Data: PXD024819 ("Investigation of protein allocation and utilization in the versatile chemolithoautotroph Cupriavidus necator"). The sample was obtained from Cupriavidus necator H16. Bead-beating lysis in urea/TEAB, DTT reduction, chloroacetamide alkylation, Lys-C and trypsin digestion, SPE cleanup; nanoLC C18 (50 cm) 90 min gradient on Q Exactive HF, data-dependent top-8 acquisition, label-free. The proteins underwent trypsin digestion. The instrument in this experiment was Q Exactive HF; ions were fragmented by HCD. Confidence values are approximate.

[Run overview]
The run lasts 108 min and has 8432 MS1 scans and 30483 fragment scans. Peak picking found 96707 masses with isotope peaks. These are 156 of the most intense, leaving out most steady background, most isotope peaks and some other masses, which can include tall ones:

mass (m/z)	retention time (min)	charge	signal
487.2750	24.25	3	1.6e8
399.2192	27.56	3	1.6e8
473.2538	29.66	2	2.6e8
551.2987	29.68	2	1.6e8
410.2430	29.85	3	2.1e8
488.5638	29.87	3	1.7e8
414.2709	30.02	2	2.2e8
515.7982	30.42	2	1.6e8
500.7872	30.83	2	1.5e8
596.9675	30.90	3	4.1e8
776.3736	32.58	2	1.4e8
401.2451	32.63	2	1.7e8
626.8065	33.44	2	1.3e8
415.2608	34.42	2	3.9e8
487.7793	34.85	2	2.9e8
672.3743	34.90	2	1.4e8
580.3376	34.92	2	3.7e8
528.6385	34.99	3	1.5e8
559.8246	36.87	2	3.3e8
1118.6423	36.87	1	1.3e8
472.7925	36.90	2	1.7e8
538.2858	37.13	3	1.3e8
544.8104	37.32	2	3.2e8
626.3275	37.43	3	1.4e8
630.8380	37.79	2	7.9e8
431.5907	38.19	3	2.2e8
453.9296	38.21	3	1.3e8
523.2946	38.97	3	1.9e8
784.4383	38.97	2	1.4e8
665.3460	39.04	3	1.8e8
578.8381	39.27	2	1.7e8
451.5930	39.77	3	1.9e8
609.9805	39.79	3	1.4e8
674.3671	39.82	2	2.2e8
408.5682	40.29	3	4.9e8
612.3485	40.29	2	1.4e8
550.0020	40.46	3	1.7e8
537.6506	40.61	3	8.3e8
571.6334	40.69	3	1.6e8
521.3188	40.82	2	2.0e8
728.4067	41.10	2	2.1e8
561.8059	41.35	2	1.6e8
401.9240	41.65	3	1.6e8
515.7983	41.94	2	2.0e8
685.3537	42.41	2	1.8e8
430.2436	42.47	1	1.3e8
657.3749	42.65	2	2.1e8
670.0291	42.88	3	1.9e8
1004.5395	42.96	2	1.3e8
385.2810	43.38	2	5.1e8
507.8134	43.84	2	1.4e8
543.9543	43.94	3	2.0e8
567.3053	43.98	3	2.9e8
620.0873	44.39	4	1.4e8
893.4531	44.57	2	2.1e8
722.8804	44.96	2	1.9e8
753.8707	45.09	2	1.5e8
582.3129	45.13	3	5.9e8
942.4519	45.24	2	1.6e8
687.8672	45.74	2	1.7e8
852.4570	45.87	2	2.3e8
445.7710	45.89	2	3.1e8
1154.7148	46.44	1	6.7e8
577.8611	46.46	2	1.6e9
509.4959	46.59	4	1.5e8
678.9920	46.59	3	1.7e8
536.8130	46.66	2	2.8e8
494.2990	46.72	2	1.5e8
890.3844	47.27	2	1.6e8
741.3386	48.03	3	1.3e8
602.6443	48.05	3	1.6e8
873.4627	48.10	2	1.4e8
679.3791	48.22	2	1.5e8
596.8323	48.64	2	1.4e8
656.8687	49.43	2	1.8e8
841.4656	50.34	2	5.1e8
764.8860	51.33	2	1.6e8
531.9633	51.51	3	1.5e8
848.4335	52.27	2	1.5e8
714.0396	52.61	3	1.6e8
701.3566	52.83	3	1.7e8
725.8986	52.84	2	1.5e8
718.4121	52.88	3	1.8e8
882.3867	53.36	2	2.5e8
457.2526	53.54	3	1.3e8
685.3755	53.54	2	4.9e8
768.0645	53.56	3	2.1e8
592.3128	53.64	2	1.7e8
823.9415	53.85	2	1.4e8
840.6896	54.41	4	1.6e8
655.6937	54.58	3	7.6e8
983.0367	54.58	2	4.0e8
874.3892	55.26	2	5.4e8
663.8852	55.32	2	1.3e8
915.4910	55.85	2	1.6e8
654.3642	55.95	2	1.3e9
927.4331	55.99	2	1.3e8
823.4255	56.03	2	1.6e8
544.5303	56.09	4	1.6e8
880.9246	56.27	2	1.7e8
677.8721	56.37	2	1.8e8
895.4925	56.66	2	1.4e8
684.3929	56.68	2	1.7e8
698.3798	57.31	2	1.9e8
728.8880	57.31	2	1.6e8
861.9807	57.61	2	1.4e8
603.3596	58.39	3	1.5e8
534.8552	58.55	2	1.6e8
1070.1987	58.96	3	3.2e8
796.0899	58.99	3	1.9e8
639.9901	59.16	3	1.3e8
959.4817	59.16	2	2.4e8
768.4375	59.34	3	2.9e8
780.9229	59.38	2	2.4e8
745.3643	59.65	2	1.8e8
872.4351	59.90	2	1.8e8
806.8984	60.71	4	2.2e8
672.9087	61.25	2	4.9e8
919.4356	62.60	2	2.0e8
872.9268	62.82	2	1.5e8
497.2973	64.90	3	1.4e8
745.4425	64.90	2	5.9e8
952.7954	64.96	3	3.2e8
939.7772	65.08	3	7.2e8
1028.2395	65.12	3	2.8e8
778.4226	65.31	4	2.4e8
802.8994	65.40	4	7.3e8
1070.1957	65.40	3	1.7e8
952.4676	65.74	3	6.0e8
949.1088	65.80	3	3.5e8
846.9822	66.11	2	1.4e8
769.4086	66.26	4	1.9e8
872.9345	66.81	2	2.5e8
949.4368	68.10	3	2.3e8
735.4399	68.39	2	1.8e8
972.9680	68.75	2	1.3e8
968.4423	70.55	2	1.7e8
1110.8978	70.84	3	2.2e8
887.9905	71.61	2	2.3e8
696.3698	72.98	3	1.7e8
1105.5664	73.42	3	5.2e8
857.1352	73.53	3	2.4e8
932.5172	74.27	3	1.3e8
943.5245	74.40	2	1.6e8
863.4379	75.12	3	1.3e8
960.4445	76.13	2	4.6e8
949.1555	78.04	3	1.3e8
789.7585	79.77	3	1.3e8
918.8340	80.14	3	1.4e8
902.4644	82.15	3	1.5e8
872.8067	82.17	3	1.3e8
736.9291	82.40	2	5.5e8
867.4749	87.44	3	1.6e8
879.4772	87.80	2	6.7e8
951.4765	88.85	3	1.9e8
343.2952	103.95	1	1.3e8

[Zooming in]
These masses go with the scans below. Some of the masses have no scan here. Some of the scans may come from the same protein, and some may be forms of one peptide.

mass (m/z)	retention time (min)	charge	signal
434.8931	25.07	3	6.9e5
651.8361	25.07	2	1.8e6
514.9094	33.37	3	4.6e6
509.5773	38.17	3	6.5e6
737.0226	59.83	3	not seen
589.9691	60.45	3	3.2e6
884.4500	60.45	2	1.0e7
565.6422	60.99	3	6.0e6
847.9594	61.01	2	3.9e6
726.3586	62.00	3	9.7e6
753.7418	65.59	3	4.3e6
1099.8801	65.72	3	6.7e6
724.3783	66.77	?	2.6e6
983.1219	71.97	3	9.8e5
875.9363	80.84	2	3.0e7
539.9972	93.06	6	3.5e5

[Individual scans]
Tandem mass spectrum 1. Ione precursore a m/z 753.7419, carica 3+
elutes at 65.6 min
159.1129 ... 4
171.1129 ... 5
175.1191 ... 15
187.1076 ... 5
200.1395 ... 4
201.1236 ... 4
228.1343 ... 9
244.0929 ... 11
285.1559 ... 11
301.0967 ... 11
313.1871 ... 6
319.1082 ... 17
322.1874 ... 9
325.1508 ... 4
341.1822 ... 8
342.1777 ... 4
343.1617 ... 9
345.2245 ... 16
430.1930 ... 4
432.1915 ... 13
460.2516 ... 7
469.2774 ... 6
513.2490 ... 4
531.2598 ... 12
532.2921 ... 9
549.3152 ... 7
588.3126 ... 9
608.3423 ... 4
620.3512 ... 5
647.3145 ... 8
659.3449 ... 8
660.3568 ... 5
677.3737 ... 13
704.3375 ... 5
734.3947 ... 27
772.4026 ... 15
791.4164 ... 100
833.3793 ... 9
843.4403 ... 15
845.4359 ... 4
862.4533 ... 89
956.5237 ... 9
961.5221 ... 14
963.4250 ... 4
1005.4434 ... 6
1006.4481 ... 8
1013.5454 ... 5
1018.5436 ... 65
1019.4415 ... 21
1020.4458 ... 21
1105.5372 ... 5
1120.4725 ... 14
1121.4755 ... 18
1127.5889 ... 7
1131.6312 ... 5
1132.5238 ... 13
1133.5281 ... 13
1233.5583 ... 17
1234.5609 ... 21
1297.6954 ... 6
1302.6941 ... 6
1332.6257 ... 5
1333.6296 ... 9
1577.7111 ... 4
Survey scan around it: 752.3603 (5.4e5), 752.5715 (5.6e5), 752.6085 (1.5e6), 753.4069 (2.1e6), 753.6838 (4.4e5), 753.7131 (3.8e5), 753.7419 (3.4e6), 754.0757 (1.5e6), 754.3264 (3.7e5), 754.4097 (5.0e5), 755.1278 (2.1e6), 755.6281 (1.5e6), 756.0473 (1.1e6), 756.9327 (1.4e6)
Peak annotations:
175.1191  y1 +R
322.1874  y2 +F
549.3152  y4 +NI
620.3512  y5 +A
677.3737  y6 +G
734.3947  y7 +G
791.4164  y8 +G
862.4533  y9 +A
961.5221  y10 +V
1018.5436  y11 +G
1131.6312  y12 +I
1302.6941  y14 +GN
319.1082  b3 +ASC(cam)
432.1915  b4 +L
531.2598  b5 +V
772.4026  b7 +QL
843.4403  b8 +A
956.5237  b9 +L
1013.5454  b10 +G
1127.5889  b11 +N
1297.6954  b13 +IG
532.2921  y4-NH3
301.0967  b3-H2O
513.2490  b5-H2O
171.1129  internal LG
200.1395  internal VQ-CO
228.1343  internal VQ
285.1559  internal LGN
313.1871  internal QLA
342.1777  internal GNIG
ID: ASC(cam)LVQLALGNIGVAGGGANIFR via the M+1 peak
Probability correct: 50%
Other contenders: ASC(cam)IVQLALGNIGVAGGGANIFR via the M+1 peak (50%)
The I/L forms fit the peaks equally well.
From: Formate dehydrogenase alpha subunit (Fe4S4 domain) (fdhA1, Q0K7K8)

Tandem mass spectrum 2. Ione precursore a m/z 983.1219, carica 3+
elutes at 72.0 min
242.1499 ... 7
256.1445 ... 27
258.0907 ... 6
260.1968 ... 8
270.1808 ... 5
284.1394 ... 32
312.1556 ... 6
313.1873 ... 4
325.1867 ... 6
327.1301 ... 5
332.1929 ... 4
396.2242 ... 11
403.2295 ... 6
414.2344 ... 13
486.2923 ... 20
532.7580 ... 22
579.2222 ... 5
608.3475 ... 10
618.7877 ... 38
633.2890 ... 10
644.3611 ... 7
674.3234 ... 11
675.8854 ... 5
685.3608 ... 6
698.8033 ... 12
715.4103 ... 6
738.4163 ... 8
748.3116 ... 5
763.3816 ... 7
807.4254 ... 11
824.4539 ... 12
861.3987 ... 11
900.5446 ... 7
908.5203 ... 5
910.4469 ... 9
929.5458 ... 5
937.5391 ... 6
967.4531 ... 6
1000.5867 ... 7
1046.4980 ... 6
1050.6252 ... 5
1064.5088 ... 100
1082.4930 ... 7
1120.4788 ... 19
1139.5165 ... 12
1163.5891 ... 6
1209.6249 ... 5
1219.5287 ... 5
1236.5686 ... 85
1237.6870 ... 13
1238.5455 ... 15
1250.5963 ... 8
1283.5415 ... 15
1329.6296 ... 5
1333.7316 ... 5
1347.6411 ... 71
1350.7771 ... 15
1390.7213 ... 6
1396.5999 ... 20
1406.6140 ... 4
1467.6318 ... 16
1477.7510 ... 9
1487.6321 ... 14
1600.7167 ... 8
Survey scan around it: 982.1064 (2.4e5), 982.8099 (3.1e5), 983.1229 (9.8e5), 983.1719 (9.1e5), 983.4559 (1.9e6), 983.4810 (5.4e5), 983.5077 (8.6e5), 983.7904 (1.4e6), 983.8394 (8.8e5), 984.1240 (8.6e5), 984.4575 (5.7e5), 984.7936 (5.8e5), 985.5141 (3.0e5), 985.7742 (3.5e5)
Peak annotations:
260.1968  y2 +LK
486.2923  y4 +PE
644.3611  y6 +GT
807.4254  y7 +Y
967.4531  y8 +C(cam)
1064.5088  y9 +P
532.7580  y9(2+)
1250.5963  y10 +W
1347.6411  y11 +P
674.3234  y11(2+)
312.1556  b3 +DPV
633.2890  b6 +TGY
748.3116  b7 +D
861.3987  b8 +L
1120.4788  b11 +SGD
1283.5415  b12 +Y
1487.6321  b14 +FG
1600.7167  b15 +L
1046.4980  y9-H2O
1329.6296  y11-H2O
256.1445  internal PW-CO
258.0907  internal PC(cam)
284.1394  internal PW
579.2222  internal PC(cam)YGT
ID: DPVTGYDLSGDYFGLPWPC(cam)YGTPELK
Probability correct: 99%
From: Formate dehydrogenase alpha subunit (Fe4S4 domain) (fdhA1, Q0K7K8)

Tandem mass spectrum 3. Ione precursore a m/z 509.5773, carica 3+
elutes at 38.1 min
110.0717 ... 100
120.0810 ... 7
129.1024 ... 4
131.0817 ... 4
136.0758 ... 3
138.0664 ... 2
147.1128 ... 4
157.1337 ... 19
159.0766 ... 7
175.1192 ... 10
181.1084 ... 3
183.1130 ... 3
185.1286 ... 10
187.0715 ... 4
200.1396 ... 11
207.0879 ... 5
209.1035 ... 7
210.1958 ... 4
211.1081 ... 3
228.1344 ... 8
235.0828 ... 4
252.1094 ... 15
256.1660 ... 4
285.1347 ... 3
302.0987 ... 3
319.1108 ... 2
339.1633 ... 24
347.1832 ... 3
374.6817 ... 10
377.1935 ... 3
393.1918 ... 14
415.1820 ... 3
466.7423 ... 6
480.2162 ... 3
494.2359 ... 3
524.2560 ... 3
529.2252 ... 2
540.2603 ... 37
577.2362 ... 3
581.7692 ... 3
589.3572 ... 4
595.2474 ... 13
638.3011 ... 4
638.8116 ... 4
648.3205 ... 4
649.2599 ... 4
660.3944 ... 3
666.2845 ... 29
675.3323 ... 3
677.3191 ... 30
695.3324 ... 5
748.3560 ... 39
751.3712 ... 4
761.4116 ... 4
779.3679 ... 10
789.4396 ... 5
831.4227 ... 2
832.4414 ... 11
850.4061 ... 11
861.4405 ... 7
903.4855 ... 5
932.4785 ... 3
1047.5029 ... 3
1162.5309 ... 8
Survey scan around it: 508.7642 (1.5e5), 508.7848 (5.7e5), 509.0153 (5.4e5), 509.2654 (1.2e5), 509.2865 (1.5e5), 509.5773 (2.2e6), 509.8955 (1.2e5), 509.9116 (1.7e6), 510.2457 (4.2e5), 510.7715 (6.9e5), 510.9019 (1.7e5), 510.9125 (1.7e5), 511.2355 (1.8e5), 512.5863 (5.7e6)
Peak annotations:
175.1192  y1 +R
393.1918  y3 +SM
540.2603  y4 +F
677.3191  y5 +H
339.1633  y5(2+)
748.3560  y6 +A
374.6817  y6(2+)
861.4405  y7 +I
932.4785  y8 +A
466.7423  y8(2+)
1047.5029  y9 +D
524.2560  y9(2+)
1162.5309  y10 +D
581.7692  y10(2+)
695.3324  y12(2+) +NL
252.1094  b2 +HN
480.2162  b4 +LD
595.2474  b5 +D
666.2845  b6 +A
779.3679  b7 +I
850.4061  b8 +A
494.2359  b9(2+) +H
235.0828  b2-NH3
347.1832  b3-H2O
577.2362  b5-H2O
649.2599  b6-NH3
751.3712  a7
157.1337  internal AI-CO
159.0766  internal DA-CO
181.1084  internal AH-CO
185.1286  internal AI
187.0715  internal DA
200.1396  internal NL-CO
209.1035  internal AH
228.1344  internal NL
256.1660  internal AIA
285.1347  internal HF
302.0987  internal DDA
415.1820  internal LDDA
110.0717  H immonium
120.0810  F immonium
ID: HNLDDAIAHFSMR
Probability correct: 99%
From: Hydrogenase maturation protease (hoxW, Q79IP0)

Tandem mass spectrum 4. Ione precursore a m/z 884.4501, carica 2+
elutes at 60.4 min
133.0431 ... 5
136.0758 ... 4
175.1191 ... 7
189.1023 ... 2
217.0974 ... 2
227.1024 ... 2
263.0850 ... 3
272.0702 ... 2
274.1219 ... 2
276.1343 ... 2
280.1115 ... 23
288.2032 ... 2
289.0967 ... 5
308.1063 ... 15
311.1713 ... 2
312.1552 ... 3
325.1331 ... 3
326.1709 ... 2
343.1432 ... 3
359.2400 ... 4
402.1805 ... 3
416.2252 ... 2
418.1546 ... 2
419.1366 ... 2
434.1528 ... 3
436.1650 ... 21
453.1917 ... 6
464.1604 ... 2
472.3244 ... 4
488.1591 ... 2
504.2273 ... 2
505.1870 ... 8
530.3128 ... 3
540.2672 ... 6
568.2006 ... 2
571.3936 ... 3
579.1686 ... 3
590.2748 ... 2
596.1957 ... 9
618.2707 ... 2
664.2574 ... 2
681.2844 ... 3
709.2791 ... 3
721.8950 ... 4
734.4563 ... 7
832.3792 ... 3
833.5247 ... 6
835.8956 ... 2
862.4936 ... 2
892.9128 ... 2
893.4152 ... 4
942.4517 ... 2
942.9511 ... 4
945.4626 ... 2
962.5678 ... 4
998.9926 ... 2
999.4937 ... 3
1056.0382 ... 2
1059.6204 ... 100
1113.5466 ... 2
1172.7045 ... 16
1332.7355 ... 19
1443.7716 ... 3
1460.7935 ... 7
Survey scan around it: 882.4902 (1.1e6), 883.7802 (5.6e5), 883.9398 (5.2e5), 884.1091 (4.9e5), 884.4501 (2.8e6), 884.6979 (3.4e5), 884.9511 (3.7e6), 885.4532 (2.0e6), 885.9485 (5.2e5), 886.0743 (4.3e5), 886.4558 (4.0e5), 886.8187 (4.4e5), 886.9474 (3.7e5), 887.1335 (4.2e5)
Peak annotations:
175.1191  y1 +R
288.2032  y2 +I
359.2400  y3 +A
472.3244  y4 +L
571.3936  y5 +V
734.4563  y6 +Y
833.5247  y7 +V
962.5678  y8 +E
1059.6204  y9 +P
530.3128  y9(2+)
1172.7045  y10 +L
1332.7355  y11 +C(cam)
1460.7935  y12 +Q
308.1063  b2 +C(cam)F
436.1650  b3 +Q
596.1957  b4 +C(cam)
709.2791  b5 +L
1443.7716  y12-NH3
721.8950  y12-H2O(2+)
418.1546  b3-H2O
419.1366  b3-NH3
579.1686  b4-NH3
133.0431  a1
280.1115  a2
568.2006  a4
681.2844  a5
227.1024  internal PE
274.1219  internal C(cam)L
276.1343  internal FQ
289.0967  internal QC(cam)
326.1709  internal PEV
402.1805  internal QC(cam)L
136.0758  Y immonium
ID: C(cam)FQC(cam)LPEVYVLAIR
Probability correct: 99%
From: Hydrogenase maturation protease (hoxW, Q79IP0)

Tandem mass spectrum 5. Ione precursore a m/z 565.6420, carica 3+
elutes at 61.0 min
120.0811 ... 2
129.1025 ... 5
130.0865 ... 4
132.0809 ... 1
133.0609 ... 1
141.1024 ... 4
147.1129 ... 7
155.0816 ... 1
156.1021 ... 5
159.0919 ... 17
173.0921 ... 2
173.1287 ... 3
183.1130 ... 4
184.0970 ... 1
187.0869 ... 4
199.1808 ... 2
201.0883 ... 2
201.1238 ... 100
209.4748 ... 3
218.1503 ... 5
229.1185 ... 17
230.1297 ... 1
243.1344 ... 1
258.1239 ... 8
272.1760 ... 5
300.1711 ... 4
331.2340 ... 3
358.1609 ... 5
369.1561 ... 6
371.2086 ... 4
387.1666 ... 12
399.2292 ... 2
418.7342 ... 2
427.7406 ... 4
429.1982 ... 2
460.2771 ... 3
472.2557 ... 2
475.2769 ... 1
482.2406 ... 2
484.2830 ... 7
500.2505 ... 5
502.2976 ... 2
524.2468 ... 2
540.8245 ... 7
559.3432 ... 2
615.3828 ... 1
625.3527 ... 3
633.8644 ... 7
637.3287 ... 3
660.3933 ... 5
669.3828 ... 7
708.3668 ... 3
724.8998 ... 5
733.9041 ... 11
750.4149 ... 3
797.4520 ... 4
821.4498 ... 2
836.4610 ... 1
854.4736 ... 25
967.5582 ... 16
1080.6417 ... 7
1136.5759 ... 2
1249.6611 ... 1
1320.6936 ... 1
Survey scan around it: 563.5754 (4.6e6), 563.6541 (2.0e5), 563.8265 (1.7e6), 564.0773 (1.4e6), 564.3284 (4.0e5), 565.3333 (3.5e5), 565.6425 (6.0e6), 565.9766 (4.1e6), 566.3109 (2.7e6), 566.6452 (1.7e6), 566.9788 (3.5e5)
Peak annotations:
147.1129  y1 +K
218.1503  y2 +A
331.2340  y3 +L
460.2771  y4 +E
559.3432  y5 +V
660.3933  y6 +T
797.4520  y7 +H
399.2292  y7(2+)
854.4736  y8 +G
427.7406  y8(2+)
967.5582  y9 +I
484.2830  y9(2+)
1080.6417  y10 +L
540.8245  y10(2+)
633.8644  y11(2+) +W
669.3828  y12(2+) +A
733.9041  y13(2+) +E
229.1185  b2 +DI
358.1609  b3 +E
429.1982  b4 +A
1136.5759  b10
129.1025  y1-H2O
130.0865  y1-NH3
836.4610  y8-H2O
418.7342  y8-H2O(2+)
475.2769  y9-H2O(2+)
625.3527  y11-NH3(2+)
724.8998  y13-H2O(2+)
201.1238  a2
173.0921  internal EA-CO
201.0883  internal EA
230.1297  internal AW-CO
243.1344  internal IE
258.1239  internal AW
272.1760  internal WL-CO
300.1711  internal WL
369.1561  internal EAW-H2O
371.2086  internal AWL
387.1666  internal EAW
500.2505  internal IEAW
159.0919  W immonium
ID: DIEAWLIGHTVELAK
Probability correct: 99%
From: Glutamine amidotransferase (H16_A1917, Q0KAF3)

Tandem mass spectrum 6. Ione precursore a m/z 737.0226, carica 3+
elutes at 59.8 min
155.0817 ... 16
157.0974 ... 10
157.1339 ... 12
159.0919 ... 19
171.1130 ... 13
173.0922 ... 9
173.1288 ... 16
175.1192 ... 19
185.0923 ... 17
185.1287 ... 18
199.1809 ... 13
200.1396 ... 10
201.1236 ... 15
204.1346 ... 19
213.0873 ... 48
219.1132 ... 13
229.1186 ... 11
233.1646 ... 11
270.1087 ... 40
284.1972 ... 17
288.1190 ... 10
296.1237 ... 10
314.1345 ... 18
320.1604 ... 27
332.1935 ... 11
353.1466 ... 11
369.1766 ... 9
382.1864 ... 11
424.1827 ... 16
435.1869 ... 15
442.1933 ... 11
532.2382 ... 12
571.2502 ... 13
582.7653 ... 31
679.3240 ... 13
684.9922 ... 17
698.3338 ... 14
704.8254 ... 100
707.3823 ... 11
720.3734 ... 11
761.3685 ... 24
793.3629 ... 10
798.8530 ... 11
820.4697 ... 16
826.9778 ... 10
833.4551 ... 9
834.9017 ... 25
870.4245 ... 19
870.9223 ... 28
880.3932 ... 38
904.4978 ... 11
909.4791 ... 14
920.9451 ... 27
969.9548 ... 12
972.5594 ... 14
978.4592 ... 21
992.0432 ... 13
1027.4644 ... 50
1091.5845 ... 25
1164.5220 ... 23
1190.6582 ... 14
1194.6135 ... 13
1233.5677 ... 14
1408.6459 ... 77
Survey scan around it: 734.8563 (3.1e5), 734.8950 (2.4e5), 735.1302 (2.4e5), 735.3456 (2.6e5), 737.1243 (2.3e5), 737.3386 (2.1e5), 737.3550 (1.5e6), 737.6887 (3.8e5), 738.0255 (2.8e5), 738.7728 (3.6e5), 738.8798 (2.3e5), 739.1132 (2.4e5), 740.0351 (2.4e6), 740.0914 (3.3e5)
Peak annotations:
204.1346  y2 +GK
332.1935  y3 +Q
793.3629  y6 +GW(diox)W
880.3932  y7 +S
1027.4644  y8 +F
1164.5220  y9 +H
582.7653  y9(2+)
1408.6459  y11 +PF
704.8254  y11(2+)
761.3685  y12(2+) +I
834.9017  y13(2+) +F
870.4245  y14(2+) +A
920.9451  y15(2+) +T
978.4592  y16(2+) +D
684.9922  y17(3+) +P
157.0974  b2 +VG
369.1766  b4 +PD
155.0817  internal GP
173.0922  internal TA
185.0923  internal PD-CO
213.0873  internal PD
219.1132  internal AF
270.1087  internal GPD
288.1190  internal DTA
296.1237  internal PDT-H2O
314.1345  internal PDT
320.1604  internal TAF
382.1864  internal PFH
435.1869  internal DTAF
532.2382  internal PDTAF
159.0919  W immonium
870.9223  y14(2+) iso1
ID: VGPDTAFIPFHFSGW(diox)WQGK
Probability correct: 45%
Other contenders: VGPDTAFIPFHFSGWW(diox)QGK (45%)
The site of the modification is ambiguous.
From: Formate dehydrogenase alpha subunit (Fe4S4 domain) (fdhA1, Q0K7K8)

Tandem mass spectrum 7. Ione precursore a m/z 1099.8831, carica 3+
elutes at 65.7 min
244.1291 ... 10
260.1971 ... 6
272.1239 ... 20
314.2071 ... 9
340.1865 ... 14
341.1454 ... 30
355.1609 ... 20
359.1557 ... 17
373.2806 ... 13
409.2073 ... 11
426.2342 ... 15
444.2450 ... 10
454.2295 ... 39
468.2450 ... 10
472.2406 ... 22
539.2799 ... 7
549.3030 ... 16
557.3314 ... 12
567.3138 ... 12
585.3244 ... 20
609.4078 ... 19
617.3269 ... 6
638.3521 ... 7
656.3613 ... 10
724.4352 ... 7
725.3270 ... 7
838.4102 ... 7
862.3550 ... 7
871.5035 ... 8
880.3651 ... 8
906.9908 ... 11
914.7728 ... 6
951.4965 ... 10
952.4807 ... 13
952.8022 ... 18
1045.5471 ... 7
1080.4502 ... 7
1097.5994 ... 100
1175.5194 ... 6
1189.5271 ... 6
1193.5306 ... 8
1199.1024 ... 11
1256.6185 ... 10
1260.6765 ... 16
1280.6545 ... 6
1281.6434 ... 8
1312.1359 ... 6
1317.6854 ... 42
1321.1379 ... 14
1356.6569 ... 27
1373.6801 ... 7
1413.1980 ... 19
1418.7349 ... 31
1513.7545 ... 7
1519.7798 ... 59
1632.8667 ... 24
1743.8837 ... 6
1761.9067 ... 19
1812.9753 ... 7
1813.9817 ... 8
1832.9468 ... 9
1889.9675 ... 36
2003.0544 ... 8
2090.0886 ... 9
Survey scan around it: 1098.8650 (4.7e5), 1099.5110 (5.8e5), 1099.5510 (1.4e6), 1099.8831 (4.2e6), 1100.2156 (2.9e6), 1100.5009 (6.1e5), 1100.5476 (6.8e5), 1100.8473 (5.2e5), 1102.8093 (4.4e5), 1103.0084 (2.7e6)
Peak annotations:
260.1971  y2 +LK
373.2806  y3 +L
609.4078  y5 +HV
724.4352  y6 +D
871.5035  y7 +F
1097.5994  y9 +PE
549.3030  y9(2+)
1317.6854  y11 +GY
1418.7349  y12 +T
1519.7798  y13 +T
1632.8667  y14 +I
1761.9067  y15 +E
1832.9468  y16 +A
1889.9675  y17 +G
2003.0544  y18 +L
2090.0886  y19 +S
1045.5471  y19(2+)
1199.1024  y22(2+) +GSY
1256.6185  y23(2+) +D
1321.1379  y24(2+) +E
1356.6569  y25(2+) +A
1413.1980  y26(2+) +L
272.1239  b3 +DGV
359.1557  b4 +S
472.2406  b5 +L
585.3244  b6 +L
656.3613  b7 +A
1743.8837  y15-H2O
1312.1359  y24-H2O(2+)
341.1454  b4-H2O
454.2295  b5-H2O
567.3138  b6-H2O
638.3521  b7-H2O
1189.5271  b12-H2O
244.1291  a3
444.2450  a5
557.3314  a6
314.2071  internal SLL
725.3270  internal PEFDHV
ID: DGVSLLAEDGSYSLGAEITTGYPEFDHVLLK via the M+1 peak
Probability correct: 90%

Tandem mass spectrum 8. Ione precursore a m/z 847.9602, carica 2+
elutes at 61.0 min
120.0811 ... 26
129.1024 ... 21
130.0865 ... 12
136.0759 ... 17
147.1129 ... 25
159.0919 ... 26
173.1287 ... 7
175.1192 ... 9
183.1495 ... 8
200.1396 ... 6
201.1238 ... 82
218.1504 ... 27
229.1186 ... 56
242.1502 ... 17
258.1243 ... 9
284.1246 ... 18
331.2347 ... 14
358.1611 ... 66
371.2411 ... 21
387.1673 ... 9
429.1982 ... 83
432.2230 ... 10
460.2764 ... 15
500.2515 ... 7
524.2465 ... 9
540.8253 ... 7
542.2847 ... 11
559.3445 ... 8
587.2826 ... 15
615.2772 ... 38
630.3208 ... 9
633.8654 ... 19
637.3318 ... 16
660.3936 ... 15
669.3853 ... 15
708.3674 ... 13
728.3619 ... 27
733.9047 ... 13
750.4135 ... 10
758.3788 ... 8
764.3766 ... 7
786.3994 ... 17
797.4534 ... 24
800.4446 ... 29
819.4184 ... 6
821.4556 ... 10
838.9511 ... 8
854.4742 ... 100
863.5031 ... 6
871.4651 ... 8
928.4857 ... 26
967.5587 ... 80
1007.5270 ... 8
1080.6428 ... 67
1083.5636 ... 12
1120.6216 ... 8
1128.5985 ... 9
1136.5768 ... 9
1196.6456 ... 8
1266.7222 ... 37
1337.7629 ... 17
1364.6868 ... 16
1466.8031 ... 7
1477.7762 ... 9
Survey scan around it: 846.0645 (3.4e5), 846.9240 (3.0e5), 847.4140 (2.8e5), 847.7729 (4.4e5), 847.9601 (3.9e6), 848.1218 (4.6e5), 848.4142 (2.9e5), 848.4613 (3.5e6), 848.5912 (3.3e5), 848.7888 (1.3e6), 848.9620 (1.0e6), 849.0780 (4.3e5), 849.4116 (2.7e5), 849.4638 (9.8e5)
Same neutral mass as scan 5, in a different charge state and at about the same time. Shared peaks include that scan's y7, y8, y9, y10, y10(2+), y11(2+), y12(2+) and y13(2+).
Peak annotations:
147.1129  y1 +K
218.1504  y2 +A
331.2347  y3 +L
460.2764  y4 +E
559.3445  y5 +V
660.3936  y6 +T
797.4534  y7 +H
854.4742  y8 +G
967.5587  y9 +I
1080.6428  y10 +L
540.8253  y10(2+)
1266.7222  y11 +W
633.8654  y11(2+)
1337.7629  y12 +A
669.3853  y12(2+)
1466.8031  y13 +E
733.9047  y13(2+)
229.1186  b2 +DI
358.1611  b3 +E
429.1982  b4 +A
615.2772  b5 +W
728.3619  b6 +L
1136.5768  b10
1364.6868  b12 +VE
1477.7762  b13 +L
129.1024  y1-H2O
130.0865  y1-NH3
200.1396  y2-H2O
201.1238  a2
587.2826  a5
838.9511  prec-H2O(2+)
258.1243  internal AW
387.1673  internal EAW
500.2515  internal IEAW
159.0919  W immonium
ID: DIEAWLIGHTVELAK
Probability correct: 99%
From: Glutamine amidotransferase (H16_A1917, Q0KAF3)

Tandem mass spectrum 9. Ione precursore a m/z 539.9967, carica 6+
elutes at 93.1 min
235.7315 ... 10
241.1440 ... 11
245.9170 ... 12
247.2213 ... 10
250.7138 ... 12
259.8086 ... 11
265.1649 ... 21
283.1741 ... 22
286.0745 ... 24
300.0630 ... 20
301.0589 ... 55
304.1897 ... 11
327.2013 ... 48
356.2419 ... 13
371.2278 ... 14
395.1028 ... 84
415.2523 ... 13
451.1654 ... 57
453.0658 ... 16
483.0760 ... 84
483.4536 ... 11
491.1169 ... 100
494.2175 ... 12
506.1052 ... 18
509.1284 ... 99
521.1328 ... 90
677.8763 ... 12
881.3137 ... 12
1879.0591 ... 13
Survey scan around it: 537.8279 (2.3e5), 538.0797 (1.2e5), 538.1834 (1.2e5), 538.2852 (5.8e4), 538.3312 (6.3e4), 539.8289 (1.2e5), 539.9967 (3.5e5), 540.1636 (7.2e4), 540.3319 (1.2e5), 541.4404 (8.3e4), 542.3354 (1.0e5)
Peak annotations: no assignments
ID: unidentified

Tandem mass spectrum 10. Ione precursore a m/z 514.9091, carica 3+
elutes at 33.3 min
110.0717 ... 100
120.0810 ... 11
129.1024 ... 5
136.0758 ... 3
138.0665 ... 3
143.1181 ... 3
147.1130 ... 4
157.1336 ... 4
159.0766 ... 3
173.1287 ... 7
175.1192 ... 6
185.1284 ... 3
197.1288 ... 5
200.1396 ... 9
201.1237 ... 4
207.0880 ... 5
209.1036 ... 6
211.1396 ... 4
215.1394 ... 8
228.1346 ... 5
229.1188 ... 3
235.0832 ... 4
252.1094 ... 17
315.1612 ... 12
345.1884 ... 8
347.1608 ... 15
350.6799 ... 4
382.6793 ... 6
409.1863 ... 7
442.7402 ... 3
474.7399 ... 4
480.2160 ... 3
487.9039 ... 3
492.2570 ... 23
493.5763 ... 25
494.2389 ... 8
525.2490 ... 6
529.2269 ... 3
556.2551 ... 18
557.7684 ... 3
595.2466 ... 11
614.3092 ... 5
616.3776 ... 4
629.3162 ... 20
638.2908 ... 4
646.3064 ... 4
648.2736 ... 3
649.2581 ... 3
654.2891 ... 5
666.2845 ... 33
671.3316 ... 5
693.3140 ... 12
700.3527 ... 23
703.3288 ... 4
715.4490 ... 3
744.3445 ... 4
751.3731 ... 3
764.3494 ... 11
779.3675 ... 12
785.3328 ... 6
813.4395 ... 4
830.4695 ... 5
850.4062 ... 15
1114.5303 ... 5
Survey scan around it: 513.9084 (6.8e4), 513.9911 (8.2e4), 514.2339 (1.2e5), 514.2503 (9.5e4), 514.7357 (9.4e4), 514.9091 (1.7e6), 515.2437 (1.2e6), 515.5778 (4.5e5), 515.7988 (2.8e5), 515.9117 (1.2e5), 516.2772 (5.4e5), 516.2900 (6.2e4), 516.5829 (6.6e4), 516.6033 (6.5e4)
Relative to scan 3, this peptide measures about 16.00 Da heavier. The peaks in common include that scan's b2, b4, b5, b6, b7, b8, b9(2+) and y1. Moved by the same mass, divided by the ion's charge: that scan's y3 to 409.1863, y4 to 556.2551, y5 to 693.3140, y5(2+) to 347.1608, y6 to 764.3494.
Peak annotations:
175.1192  y1 +R
409.1863  y3 +SM(ox)
556.2551  y4 +F
693.3140  y5 +H
347.1608  y5(2+)
764.3494  y6 +A
382.6793  y6(2+)
474.7399  y8(2+) +AI
646.3064  y11(2+) +LDD
703.3288  y12(2+) +N
252.1094  b2 +HN
480.2160  b4 +LD
595.2466  b5 +D
666.2845  b6 +A
779.3675  b7 +I
850.4062  b8 +A
494.2389  b9(2+) +H
345.1884  y3-CH4SO
492.2570  y4-CH4SO
629.3162  y5-CH4SO
315.1612  y5-CH4SO(2+)
700.3527  y6-CH4SO
350.6799  y6-CH4SO(2+)
813.4395  y7-CH4SO
442.7402  y8-CH4SO(2+)
1114.5303  y10-CH4SO
614.3092  y11-CH4SO(2+)
671.3316  y12-CH4SO(2+)
235.0832  b2-NH3
648.2736  b6-H2O
649.2581  b6-NH3
638.2908  a6
751.3731  a7
493.5763  prec-CH4SO(3+)
157.1336  internal AI-CO
185.1284  internal AI
200.1396  internal NL-CO
201.1237  internal LD-CO
209.1036  internal AH
228.1346  internal NL
229.1188  internal LD
110.0717  H immonium
120.0810  F immonium
ID: HNLDDAIAHFSM(ox)R
Probability correct: 99%
From: Hydrogenase maturation protease (hoxW, Q79IP0)

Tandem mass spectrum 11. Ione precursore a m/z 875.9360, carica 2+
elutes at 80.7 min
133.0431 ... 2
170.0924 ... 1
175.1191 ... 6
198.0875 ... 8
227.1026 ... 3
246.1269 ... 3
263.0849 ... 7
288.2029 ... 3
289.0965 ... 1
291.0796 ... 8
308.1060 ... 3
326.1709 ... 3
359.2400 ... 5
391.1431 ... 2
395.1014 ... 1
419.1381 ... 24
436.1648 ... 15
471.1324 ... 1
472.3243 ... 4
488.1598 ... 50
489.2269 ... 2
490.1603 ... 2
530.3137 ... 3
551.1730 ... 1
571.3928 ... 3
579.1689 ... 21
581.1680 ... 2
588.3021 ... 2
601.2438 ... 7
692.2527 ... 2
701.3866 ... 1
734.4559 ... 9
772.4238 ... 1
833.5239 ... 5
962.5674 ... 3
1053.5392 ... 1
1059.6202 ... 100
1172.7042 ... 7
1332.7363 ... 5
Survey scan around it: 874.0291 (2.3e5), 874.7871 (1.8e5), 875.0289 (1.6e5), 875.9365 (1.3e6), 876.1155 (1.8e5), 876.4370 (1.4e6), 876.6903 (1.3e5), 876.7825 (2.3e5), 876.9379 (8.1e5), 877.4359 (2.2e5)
Relative to scan 4, this peptide measures about 17.03 Da lighter. Shared peaks include that scan's y5, y6, y7, y8, y9, y9(2+), y10 and y11. Moved by the same mass: scan 4's b2 to 291.0796, b3 to 419.1381, b4 to 579.1689, b5 to 692.2527.
Peak annotations:
175.1191  y1 +R
288.2029  y2 +I
359.2400  y3 +A
472.3243  y4 +L
571.3928  y5 +V
734.4559  y6 +Y
833.5239  y7 +V
962.5674  y8 +E
1059.6202  y9 +P
530.3137  y9(2+)
1172.7042  y10 +L
1332.7363  y11 +C(cam)
291.0796  b2 +C(pyrocam)F
419.1381  b3 +Q
579.1689  b4 +C(cam)
692.2527  b5 +L
263.0849  a2
391.1431  a3
551.1730  a4
227.1026  internal PE
289.0965  internal QC(cam)
326.1709  internal PEV
436.1648  internal FQC(cam)
588.3021  internal PEVYV
701.3866  internal PEVYVL
133.0431  C(cam) immonium
ID: C(pyrocam)FQC(cam)LPEVYVLAIR
Probability correct: 75%
From: Hydrogenase maturation protease (hoxW, Q79IP0), if the peptide is right

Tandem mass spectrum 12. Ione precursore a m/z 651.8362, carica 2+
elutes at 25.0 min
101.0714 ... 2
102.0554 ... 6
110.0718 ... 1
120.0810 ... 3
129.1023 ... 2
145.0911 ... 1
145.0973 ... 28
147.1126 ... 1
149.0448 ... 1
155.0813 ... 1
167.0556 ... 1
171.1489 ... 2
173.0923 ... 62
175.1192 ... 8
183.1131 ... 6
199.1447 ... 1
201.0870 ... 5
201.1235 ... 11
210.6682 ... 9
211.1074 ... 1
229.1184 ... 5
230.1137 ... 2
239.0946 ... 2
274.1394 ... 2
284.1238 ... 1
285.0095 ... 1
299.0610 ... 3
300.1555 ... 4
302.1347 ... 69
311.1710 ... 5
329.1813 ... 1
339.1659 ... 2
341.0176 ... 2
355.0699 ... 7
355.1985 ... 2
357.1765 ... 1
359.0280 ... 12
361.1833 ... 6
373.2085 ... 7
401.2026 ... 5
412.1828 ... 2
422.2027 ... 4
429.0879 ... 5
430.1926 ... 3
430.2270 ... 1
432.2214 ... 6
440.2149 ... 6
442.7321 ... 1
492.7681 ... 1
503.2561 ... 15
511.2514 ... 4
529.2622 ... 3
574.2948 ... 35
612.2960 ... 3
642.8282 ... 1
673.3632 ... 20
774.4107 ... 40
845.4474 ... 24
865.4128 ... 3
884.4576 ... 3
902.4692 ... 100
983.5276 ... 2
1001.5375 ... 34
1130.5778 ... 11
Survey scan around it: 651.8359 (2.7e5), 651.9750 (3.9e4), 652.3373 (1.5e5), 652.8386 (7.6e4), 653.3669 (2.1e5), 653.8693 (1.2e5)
Peak annotations:
175.1192  y1 +R
361.1833  y3 +GE
432.2214  y4 +A
503.2561  y5 +A
574.2948  y6 +A
673.3632  y7 +V
774.4107  y8 +T
845.4474  y9 +A
902.4692  y10 +G
1001.5375  y11 +V
1130.5778  y12 +E
173.0923  b2 +TA
302.1347  b3 +E
401.2026  b4 +V
529.2622  b6 +GA
884.4576  y10-H2O
442.7321  y10-H2O(2+)
983.5276  y11-H2O
155.0813  b2-H2O
284.1238  b3-H2O
440.2149  b5-H2O
511.2514  b6-H2O
612.2960  b7-H2O
145.0973  a2
274.1394  a3
373.2085  a4
642.8282  prec-H2O(2+)
183.1131  internal TV-H2O
201.0870  internal AE
201.1235  internal TV
211.1074  internal EV-H2O
229.1184  internal EV
230.1137  internal GAT
300.1555  internal AEV
329.1813  internal VGAT
357.1765  internal AEVG
102.0554  E immonium
ID: TAEVGATVAAAGER
Probability correct: 99%
From: Glutamine amidotransferase (H16_A1917, Q0KAF3)

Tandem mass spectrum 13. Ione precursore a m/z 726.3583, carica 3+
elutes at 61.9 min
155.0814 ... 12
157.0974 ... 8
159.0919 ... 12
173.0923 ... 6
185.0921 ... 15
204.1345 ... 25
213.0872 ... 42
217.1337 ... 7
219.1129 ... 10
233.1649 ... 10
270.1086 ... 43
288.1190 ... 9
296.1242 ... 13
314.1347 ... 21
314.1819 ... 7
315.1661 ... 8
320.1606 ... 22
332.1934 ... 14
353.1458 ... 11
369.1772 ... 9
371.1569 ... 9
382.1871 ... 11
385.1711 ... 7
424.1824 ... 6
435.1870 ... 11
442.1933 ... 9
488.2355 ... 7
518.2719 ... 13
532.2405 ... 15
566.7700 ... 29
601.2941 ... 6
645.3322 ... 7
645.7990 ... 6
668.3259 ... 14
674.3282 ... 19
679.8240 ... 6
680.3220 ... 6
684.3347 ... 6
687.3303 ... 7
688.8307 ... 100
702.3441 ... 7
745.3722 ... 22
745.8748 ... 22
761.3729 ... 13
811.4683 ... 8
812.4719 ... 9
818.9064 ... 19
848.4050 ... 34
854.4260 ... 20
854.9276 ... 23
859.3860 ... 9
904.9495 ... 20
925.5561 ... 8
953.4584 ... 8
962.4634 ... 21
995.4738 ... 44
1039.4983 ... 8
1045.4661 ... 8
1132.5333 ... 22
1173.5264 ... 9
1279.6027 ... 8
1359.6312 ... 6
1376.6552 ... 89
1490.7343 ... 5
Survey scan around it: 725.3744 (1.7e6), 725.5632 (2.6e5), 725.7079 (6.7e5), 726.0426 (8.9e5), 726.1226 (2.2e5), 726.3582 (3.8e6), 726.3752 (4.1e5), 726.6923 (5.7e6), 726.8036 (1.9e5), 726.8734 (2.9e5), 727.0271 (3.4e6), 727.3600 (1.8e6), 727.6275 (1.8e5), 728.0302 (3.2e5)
Peak annotations:
204.1345  y2 +GK
332.1934  y3 +Q
518.2719  y4 +W
761.3729  y6 +GW
848.4050  y7 +S
995.4738  y8 +F
1132.5333  y9 +H
566.7700  y9(2+)
1279.6027  y10 +F
1376.6552  y11 +P
688.8307  y11(2+)
745.3722  y12(2+) +I
818.9064  y13(2+) +F
854.4260  y14(2+) +A
904.9495  y15(2+) +T
962.4634  y16(2+) +D
674.3282  y17(3+) +P
1039.4983  y18(2+) +G
157.0974  b2 +VG
369.1772  b4 +PD
314.1819  y3-H2O
315.1661  y3-NH3
687.3303  y5-NH3
1359.6312  y11-NH3
679.8240  y11-H2O(2+)
680.3220  y11-NH3(2+)
953.4584  y16-H2O(2+)
155.0814  internal GP
173.0923  internal TA
185.0921  internal PD-CO
213.0872  internal PD
219.1129  internal AF
270.1086  internal GPD
288.1190  internal DTA
296.1242  internal PDT-H2O
314.1347  internal PDT
320.1606  internal TAF
371.1569  internal GPDT
382.1871  internal PFH
385.1711  internal PDTA
435.1870  internal DTAF
532.2405  internal PDTAF
159.0919  W immonium
745.8748  y12(2+) iso1
854.9276  y14(2+) iso1
ID: VGPDTAFIPFHFSGWWQGK
Probability correct: 99%
From: Formate dehydrogenase alpha subunit (Fe4S4 domain) (fdhA1, Q0K7K8)

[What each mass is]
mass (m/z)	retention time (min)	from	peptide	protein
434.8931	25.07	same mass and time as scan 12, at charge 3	TAEVGATVAAAGER	Glutamine amidotransferase (Q0KAF3)
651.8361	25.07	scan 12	TAEVGATVAAAGER	Glutamine amidotransferase (Q0KAF3)
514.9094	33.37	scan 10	HNLDDAIAHFSM(ox)R	hoxW
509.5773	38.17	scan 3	HNLDDAIAHFSMR	hoxW
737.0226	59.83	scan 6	VGPDTAFIPFHFSGW(diox)WQGK (site uncertain)	fdhA1
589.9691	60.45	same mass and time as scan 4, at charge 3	C(cam)FQC(cam)LPEVYVLAIR	hoxW
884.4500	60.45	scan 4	C(cam)FQC(cam)LPEVYVLAIR	hoxW
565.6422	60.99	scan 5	DIEAWLIGHTVELAK	Glutamine amidotransferase (Q0KAF3)
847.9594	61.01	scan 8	DIEAWLIGHTVELAK	Glutamine amidotransferase (Q0KAF3)
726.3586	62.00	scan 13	VGPDTAFIPFHFSGWWQGK	fdhA1
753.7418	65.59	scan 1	ASC(cam)LVQLALGNIGVAGGGANIFR via the M+1 peak (I or L uncertain)	fdhA1
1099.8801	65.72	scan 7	DGVSLLAEDGSYSLGAEITTGYPEFDHVLLK via the M+1 peak	-
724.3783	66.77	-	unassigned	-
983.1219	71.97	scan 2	DPVTGYDLSGDYFGLPWPC(cam)YGTPELK	fdhA1
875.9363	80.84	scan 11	C(pyrocam)FQC(cam)LPEVYVLAIR (uncertain)	hoxW, if the peptide is right
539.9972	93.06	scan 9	unassigned	-

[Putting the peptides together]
- Scans 1, 2, 6 and 13: 3 peptides of Formate dehydrogenase alpha subunit (Fe4S4 domain) (fdhA1, Q0K7K8). These scans cover residues 397-419, 680-705 and 945-963 of its 1010 residues.
- Scans 3, 4 and 10: 2 peptides of Hydrogenase maturation protease (hoxW, Q79IP0). These scans cover residues 118-131 and 147-159 of its 165 residues. Scan 11 may belong here too.
- Scans 5, 8 and 12: 2 peptides of Glutamine amidotransferase (H16_A1917, Q0KAF3). These scans cover residues 185-199 and 211-224 of its 235 residues.